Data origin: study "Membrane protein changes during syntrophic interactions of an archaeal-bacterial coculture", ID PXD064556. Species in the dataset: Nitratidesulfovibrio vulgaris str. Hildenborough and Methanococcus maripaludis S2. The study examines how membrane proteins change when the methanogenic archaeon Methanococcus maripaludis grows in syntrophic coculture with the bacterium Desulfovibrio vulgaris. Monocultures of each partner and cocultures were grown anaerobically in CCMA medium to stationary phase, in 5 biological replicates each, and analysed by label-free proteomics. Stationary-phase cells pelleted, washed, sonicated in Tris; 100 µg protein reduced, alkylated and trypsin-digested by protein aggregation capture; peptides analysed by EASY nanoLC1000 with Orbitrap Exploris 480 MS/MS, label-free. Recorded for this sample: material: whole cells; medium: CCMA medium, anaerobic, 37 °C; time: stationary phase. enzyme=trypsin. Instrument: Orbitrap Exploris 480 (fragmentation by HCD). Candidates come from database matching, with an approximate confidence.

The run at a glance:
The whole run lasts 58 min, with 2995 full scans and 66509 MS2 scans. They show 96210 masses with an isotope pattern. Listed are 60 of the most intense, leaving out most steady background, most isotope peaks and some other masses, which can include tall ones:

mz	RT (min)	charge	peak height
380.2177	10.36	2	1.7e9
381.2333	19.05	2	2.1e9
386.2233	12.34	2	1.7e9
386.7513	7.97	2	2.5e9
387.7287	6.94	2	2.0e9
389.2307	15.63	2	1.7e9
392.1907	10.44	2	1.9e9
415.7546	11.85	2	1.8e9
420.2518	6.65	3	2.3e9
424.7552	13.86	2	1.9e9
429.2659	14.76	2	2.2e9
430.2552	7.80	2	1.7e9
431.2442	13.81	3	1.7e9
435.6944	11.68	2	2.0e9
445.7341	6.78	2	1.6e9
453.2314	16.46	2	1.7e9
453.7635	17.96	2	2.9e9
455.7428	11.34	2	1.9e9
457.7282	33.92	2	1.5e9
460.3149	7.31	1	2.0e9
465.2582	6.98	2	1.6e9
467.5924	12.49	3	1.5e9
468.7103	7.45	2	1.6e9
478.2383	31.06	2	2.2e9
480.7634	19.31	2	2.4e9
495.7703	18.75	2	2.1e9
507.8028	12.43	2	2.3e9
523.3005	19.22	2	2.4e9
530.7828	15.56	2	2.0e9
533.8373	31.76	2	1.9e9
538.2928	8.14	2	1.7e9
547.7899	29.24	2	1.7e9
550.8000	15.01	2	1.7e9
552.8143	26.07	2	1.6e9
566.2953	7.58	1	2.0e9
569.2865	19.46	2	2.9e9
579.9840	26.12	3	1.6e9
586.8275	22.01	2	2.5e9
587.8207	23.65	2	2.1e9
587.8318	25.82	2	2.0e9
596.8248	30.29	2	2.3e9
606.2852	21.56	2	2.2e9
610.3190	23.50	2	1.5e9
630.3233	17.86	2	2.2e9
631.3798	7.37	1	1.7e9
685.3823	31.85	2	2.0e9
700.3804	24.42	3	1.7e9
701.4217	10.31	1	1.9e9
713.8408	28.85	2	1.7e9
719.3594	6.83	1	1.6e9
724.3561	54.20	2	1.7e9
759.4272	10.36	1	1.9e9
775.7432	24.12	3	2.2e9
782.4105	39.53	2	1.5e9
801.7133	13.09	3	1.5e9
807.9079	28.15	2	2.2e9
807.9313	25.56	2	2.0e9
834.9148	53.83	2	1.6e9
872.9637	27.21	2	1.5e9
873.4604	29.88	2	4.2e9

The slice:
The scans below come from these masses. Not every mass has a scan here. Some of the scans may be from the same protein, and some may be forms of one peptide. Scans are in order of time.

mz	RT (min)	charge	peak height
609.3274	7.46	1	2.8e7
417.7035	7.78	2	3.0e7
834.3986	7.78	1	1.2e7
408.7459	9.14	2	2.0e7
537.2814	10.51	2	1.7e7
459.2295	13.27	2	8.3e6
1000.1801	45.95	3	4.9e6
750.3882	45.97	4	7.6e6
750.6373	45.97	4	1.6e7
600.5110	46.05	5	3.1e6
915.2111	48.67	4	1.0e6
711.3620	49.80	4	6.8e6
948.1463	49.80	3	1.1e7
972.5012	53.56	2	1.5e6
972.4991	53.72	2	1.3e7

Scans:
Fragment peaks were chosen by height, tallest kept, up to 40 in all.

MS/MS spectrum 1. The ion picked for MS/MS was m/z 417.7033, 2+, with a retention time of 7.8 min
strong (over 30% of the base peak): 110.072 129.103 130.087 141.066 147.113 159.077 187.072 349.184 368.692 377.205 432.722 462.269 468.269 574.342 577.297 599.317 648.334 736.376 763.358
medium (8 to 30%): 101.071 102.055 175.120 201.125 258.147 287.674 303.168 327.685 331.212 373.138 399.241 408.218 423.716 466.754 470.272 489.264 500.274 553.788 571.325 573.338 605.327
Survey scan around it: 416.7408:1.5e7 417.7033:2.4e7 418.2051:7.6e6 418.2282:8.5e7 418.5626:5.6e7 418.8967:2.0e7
Proposed sequence: ADADISSR
Match confidence: 99%
From: Adenylosuccinate lyase (purB, Q727B3, Nitratidesulfovibrio vulgaris)
Fragment assignments: 159.077 a2; 175.120 y1; 187.072 b2; 349.184 y3; 373.138 b4; 462.269 y4; 577.297 y5; 648.334 y6; 763.358 y7

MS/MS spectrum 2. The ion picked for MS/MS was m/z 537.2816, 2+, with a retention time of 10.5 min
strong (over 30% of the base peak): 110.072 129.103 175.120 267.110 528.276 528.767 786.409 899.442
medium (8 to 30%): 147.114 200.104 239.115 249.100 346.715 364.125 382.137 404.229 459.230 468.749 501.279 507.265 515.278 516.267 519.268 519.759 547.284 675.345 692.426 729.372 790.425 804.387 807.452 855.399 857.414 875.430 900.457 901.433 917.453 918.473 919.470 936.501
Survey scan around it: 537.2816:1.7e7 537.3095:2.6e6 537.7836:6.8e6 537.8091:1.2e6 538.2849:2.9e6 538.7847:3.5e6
Proposed sequence: HEDTIFRR
Match confidence: 99%
From: Adenylosuccinate lyase (purB, Q727B3, Nitratidesulfovibrio vulgaris)
Fragment assignments: 110.072 imm H; 175.120 y1; 239.115 a2; 249.100 b2-H2O; 267.110 b2; 346.715 y5²⁺; 364.125 b3-H2O; 382.137 b3; 404.229 y6²⁺; 468.749 y7²⁺; 528.276 p-H2O²⁺; 528.767 p-NH3²⁺; 692.426 y5; 790.425 y6-NH3; 807.452 y6; 899.442 b7; 919.470 y7-NH3; 936.501 y7

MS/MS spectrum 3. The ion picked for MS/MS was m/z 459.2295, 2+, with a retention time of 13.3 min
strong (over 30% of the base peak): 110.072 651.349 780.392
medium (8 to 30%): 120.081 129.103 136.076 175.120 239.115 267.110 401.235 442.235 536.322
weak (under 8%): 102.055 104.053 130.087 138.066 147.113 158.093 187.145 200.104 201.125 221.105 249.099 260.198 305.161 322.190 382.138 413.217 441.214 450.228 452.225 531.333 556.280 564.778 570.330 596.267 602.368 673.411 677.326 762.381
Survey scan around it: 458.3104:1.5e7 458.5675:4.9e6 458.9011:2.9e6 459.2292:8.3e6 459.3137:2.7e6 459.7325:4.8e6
Relative to scan 2, the neutral mass is about 156.10 Da lighter. Recurring here: that scan's b2, b3 and y1. Moved by the same mass: scan 2's y5 to 536.322 (y4 here), y6 to 651.349 (y5 here), y7 to 780.392 (y6 here).
Proposed sequence: HEDTIFR
Match confidence: 99%
From: Adenylosuccinate lyase (purB, Q727B3, Nitratidesulfovibrio vulgaris)
Fragment assignments: 102.055 imm E; 110.072 imm H; 120.081 imm F; 158.093 y1-NH3; 175.120 y1; 239.115 a2; 249.099 b2-H2O; 267.110 b2; 305.161 y2-NH3; 322.190 y2; 382.138 b3; 450.228 p-H2O²⁺; 536.322 y4; 596.267 b5; 651.349 y5; 762.381 y6-H2O; 780.392 y6

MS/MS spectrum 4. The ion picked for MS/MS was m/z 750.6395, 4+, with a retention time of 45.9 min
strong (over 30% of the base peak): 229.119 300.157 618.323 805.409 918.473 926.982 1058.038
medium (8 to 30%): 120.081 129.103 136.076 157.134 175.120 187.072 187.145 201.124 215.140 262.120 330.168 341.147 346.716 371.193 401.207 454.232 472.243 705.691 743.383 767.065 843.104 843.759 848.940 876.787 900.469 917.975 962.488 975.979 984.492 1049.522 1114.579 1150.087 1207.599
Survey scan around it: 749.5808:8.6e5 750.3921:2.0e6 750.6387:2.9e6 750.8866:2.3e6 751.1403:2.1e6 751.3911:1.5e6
Proposed sequence: IDAATLDALFDPSYYLRHEDTIFRR as its M+1 isotope
Match confidence: 99%
From: Adenylosuccinate lyase (purB, Q727B3, Nitratidesulfovibrio vulgaris)
Fragment assignments: 120.081 imm F; 136.076 imm Y; 175.120 y1; 187.072 int DA; 187.145 int TL-CO; 201.124 a2; 215.140 int TL; 229.119 b2; 300.157 b3; 330.168 int TLD; 346.716 y5²⁺; 371.193 b4; 401.207 int ATLD; 454.232 b5-H2O; 472.243 b5; 618.323 y14³⁺; 705.691 y16³⁺; 743.383 y17³⁺; 767.065 y18³⁺; 805.409 y19³⁺; 843.104 y20³⁺; 876.787 y21³⁺; 900.469 y22³⁺; 917.975 y14-H2O²⁺; 918.473 y7-H2O; 926.982 y14²⁺; 962.488 y24³⁺; 975.979 y15-NH3²⁺; 984.492 y15²⁺; 1049.522 y16-NH3²⁺; 1058.038 y16²⁺; 1114.579 y17²⁺; 1150.087 y18²⁺; 1207.599 y19²⁺

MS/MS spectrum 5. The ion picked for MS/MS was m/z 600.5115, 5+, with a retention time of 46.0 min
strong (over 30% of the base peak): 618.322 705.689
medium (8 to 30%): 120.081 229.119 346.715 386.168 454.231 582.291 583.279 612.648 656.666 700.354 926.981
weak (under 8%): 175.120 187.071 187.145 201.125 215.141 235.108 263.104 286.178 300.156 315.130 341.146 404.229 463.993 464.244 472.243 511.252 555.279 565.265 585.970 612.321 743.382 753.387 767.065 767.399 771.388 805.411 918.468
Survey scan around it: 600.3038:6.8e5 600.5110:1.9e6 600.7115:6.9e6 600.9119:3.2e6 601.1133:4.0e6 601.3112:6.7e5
Compared with scan 2, this peptide measures about 1924.97 Da heavier. The peaks in common include scan 2's y1, y5²⁺ and y6²⁺.
Proposed sequence: IDAATLDALFDPSYYLRHEDTIFRR
Match confidence: 99%
From: Adenylosuccinate lyase (purB, Q727B3, Nitratidesulfovibrio vulgaris)
Fragment assignments: 120.081 imm F; 175.120 y1; 187.071 int DA; 187.145 int TL-CO; 201.125 a2; 215.141 int TL; 229.119 b2; 235.108 int FD-CO; 263.104 int FD; 286.178 int ATL; 300.156 b3; 346.715 y5²⁺; 404.229 y6²⁺; 454.231 b5-H2O; 472.243 b5; 585.970 y13³⁺; 618.322 y14³⁺; 656.666 y15³⁺; 700.354 b7; 705.689 y16³⁺; 743.382 y17³⁺; 753.387 b8-H2O; 767.065 y18³⁺; 767.399 y18³⁺ isotope; 771.388 b8; 805.411 y19³⁺; 926.981 y14²⁺

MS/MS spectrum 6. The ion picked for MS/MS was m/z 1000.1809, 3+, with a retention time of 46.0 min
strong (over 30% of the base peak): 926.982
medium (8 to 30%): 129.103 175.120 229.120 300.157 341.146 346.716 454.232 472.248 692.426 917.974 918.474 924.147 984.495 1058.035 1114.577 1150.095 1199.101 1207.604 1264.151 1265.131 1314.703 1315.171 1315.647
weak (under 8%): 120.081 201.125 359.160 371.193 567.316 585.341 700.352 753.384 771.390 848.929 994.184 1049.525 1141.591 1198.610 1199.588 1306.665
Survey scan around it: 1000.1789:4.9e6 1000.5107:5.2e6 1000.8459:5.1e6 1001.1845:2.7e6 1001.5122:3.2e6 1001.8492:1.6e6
Same neutral mass as scan 5, in a different charge state and at about the same time. The peaks in common include scan 5's b2, b3, b5, b7, b8, y1, y5²⁺ and y14²⁺.
Proposed sequence: IDAATLDALFDPSYYLRHEDTIFRR
Match confidence: 99%
From: Adenylosuccinate lyase (purB, Q727B3, Nitratidesulfovibrio vulgaris)
Fragment assignments: 120.081 imm F; 175.120 y1; 201.125 a2; 229.120 b2; 300.157 b3; 346.716 y5²⁺; 359.160 int DAAT; 371.193 b4; 454.232 b5-H2O; 472.248 b5; 567.316 b6-H2O; 692.426 y5; 700.352 b7; 753.384 b8-H2O; 771.390 b8; 917.974 y14-H2O²⁺; 918.474 y7-H2O; 924.147 y23³⁺; 926.982 y14²⁺; 984.495 y15²⁺; 994.184 p-H2O³⁺; 1049.525 y16-NH3²⁺; 1058.035 y16²⁺; 1114.577 y17²⁺; 1141.591 y18-NH3²⁺; 1150.095 y18²⁺; 1198.610 y19-H2O²⁺; 1199.101 y19-NH3²⁺; 1207.604 y19²⁺; 1264.151 y20²⁺

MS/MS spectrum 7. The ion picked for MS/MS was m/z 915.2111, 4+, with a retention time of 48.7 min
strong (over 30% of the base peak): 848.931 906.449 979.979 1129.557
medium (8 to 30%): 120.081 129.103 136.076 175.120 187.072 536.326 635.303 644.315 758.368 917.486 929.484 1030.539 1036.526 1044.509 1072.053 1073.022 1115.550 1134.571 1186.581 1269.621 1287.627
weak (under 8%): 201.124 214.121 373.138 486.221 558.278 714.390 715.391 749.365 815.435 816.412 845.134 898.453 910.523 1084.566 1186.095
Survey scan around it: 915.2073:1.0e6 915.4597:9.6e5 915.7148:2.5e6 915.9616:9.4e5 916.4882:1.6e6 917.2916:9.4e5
Compared with scan 1, this peptide measures about 2823.42 Da heavier. Recurring here: scan 1's b2, b4 and y1.
Proposed sequence: ADADISSRIDAATLDALFDPSYYLRHEDTIFR
Match confidence: 99%
From: Adenylosuccinate lyase (purB, Q727B3, Nitratidesulfovibrio vulgaris)
Fragment assignments: 120.081 imm F; 136.076 imm Y; 175.120 y1; 187.072 b2; 201.124 int IS; 373.138 b4; 486.221 b5; 536.326 y4; 558.278 b11²⁺; 635.303 b13-H2O²⁺; 644.315 b13²⁺; 749.365 b15-H2O²⁺; 758.368 b15²⁺; 848.931 y13²⁺; 906.449 y14²⁺; 929.484 b9; 979.979 y15²⁺; 1036.526 y16²⁺; 1044.509 b10; 1072.053 y17²⁺; 1115.550 b11; 1129.557 y18²⁺; 1186.095 y19²⁺; 1186.581 b12; 1269.621 b13-H2O; 1287.627 b13

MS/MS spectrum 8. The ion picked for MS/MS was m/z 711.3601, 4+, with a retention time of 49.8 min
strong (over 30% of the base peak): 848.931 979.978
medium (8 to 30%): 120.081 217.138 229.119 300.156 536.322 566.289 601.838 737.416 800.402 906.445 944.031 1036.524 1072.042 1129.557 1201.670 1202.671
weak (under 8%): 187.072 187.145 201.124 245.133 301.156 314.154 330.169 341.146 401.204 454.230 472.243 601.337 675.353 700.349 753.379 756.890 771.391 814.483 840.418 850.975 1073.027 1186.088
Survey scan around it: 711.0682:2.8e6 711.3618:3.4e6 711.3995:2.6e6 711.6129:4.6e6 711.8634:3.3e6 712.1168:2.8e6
Compared with scan 6, the neutral mass is about 156.11 Da lighter. Shared peaks include that scan's b2, b3, b5, b7 and b8. Shifted by that mass, divided by the ion's charge: scan 6's y5 to 536.322 (y4 here), y14²⁺ to 848.931 (y13²⁺ here), y15²⁺ to 906.445 (y14²⁺ here), y16²⁺ to 979.978 (y15²⁺ here), y17²⁺ to 1036.524 (y16²⁺ here).
Proposed sequence: IDAATLDALFDPSYYLRHEDTIFR
Match confidence: 99%
From: Adenylosuccinate lyase (purB, Q727B3, Nitratidesulfovibrio vulgaris)
Fragment assignments: 120.081 imm F; 187.072 int DA; 201.124 a2; 229.119 b2; 300.156 b3; 330.169 int TLD; 401.204 int ATLD; 454.230 b5-H2O; 472.243 b5; 536.322 y4; 566.289 y13³⁺; 675.353 y10²⁺; 700.349 b7; 753.379 y18³⁺; 756.890 y11²⁺; 771.391 b8; 800.402 y12²⁺; 840.418 y13-NH3²⁺; 848.931 y13²⁺; 906.445 y14²⁺; 979.978 y15²⁺; 1036.524 y16²⁺; 1072.042 y17²⁺; 1129.557 y18²⁺; 1186.088 y19²⁺

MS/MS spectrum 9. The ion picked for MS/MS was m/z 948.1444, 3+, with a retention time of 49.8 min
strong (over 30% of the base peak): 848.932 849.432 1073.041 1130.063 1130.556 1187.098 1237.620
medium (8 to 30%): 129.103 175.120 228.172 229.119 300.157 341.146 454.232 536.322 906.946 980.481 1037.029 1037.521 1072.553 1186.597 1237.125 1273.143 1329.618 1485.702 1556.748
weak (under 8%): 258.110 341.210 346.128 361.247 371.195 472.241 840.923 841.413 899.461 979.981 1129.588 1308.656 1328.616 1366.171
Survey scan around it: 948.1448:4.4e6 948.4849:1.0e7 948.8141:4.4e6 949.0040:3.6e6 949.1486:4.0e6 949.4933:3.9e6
Same neutral mass as scan 8, in a different charge state and at about the same time. Recurring here: that scan's b2, b3, b5, y4, y13²⁺ and y15²⁺.
Proposed sequence: IDAATLDALFDPSYYLRHEDTIFR
Match confidence: 90%
From: Adenylosuccinate lyase (purB, Q727B3, Nitratidesulfovibrio vulgaris)
Fragment assignments: 175.120 y1; 229.119 b2; 300.157 b3; 371.195 b4; 454.232 b5-H2O; 472.241 b5; 536.322 y4; 848.932 y13²⁺; 979.981 y15²⁺

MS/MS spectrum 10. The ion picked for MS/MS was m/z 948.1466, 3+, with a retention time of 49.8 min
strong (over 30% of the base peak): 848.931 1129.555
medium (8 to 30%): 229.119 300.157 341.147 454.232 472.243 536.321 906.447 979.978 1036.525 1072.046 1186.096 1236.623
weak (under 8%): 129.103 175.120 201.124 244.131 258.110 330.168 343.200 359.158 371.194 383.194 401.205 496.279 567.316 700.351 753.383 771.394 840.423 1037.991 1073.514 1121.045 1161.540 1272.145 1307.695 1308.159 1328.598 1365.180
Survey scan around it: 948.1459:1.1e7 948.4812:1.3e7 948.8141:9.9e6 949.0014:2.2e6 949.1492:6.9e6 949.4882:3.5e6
The same precursor as scan 9 and at about the same time. The peaks in common include scan 9's b2, b3, b4, b5, y1, y4, y13²⁺ and y15²⁺.
Proposed sequence: IDAATLDALFDPSYYLRHEDTIFR
Match confidence: 99%
From: Adenylosuccinate lyase (purB, Q727B3, Nitratidesulfovibrio vulgaris)
Fragment assignments: 175.120 y1; 201.124 a2; 229.119 b2; 244.131 int AAT; 258.110 int DAA; 300.157 b3; 330.168 int TLD; 343.200 a4; 359.158 int DAAT; 371.194 b4; 401.205 int ATLD; 454.232 b5-H2O; 472.243 b5; 536.321 y4; 567.316 b6-H2O; 700.351 b7; 753.383 b8-H2O; 771.394 b8; 840.423 y13-NH3²⁺; 848.931 y13²⁺; 906.447 y14²⁺; 979.978 y15²⁺; 1036.525 y16²⁺; 1072.046 y17²⁺; 1121.045 y18-NH3²⁺; 1129.555 y18²⁺; 1186.096 y19²⁺; 1236.623 y20²⁺; 1272.145 y21²⁺; 1365.180 y23²⁺

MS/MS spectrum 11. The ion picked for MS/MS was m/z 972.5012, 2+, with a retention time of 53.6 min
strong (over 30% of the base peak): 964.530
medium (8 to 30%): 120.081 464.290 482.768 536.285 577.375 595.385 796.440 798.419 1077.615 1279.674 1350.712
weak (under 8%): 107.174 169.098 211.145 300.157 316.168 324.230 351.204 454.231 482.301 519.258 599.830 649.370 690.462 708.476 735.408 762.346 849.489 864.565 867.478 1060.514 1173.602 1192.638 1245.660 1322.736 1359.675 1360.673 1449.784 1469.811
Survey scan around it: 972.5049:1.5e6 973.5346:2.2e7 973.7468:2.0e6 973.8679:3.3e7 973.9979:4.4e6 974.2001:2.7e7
Proposed sequence: IDAATLDALFDPSYYLR
Match confidence: 90%
From: Adenylosuccinate lyase (purB, Q727B3, Nitratidesulfovibrio vulgaris)
Fragment assignments: 120.081 imm F; 300.157 b3; 454.231 b5-H2O; 798.419 y6; 1060.514 y8; 1173.602 y9; 1359.675 y11; 1360.673 y11 isotope

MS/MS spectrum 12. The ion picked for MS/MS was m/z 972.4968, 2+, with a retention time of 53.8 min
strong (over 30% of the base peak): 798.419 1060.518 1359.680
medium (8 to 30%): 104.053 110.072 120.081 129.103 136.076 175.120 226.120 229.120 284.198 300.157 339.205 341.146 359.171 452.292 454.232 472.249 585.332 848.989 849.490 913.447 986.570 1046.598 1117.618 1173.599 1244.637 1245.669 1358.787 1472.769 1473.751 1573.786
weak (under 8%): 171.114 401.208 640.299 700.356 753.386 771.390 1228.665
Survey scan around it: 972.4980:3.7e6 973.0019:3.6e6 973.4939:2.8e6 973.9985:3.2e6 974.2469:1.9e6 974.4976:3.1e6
Same precursor as scan 11 and at about the same time. The peaks in common include scan 11's b3, y6, y8, y9 and y11.
Proposed sequence: IDAATLDALFDPSYYLR
Match confidence: 99%
From: Adenylosuccinate lyase (purB, Q727B3, Nitratidesulfovibrio vulgaris)
Fragment assignments: 120.081 imm F; 136.076 imm Y; 175.120 y1; 229.120 b2; 300.157 b3; 401.208 int ATLD; 454.232 b5-H2O; 472.249 b5; 585.332 b6; 700.356 b7; 753.386 b8-H2O; 771.390 b8; 798.419 y6; 913.447 y7; 1060.518 y8; 1173.599 y9; 1244.637 y10; 1359.680 y11; 1573.786 y13

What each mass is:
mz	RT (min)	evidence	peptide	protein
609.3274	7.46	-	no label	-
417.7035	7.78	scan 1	ADADISSR	purB
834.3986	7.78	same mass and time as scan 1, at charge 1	ADADISSR	purB
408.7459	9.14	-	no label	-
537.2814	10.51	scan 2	HEDTIFRR	purB
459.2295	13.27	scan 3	HEDTIFR	purB
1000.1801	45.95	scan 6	IDAATLDALFDPSYYLRHEDTIFRR	purB
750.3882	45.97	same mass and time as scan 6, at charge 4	IDAATLDALFDPSYYLRHEDTIFRR	purB
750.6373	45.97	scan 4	IDAATLDALFDPSYYLRHEDTIFRR as its M+1 isotope	purB
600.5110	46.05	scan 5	IDAATLDALFDPSYYLRHEDTIFRR	purB
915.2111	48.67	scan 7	ADADISSRIDAATLDALFDPSYYLRHEDTIFR	purB
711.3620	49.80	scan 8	IDAATLDALFDPSYYLRHEDTIFR	purB
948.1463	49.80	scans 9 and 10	IDAATLDALFDPSYYLRHEDTIFR	purB
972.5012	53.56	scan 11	IDAATLDALFDPSYYLR	purB
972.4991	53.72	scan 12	IDAATLDALFDPSYYLR	purB

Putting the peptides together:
- Scans 1, 2, 3, 4, 5, 6, 7, 8, 9, 10, 11 and 12: 7 peptides of Adenylosuccinate lyase (purB, Q727B3, Nitratidesulfovibrio vulgaris). These scans cover residues 395-427 of its 430 residues.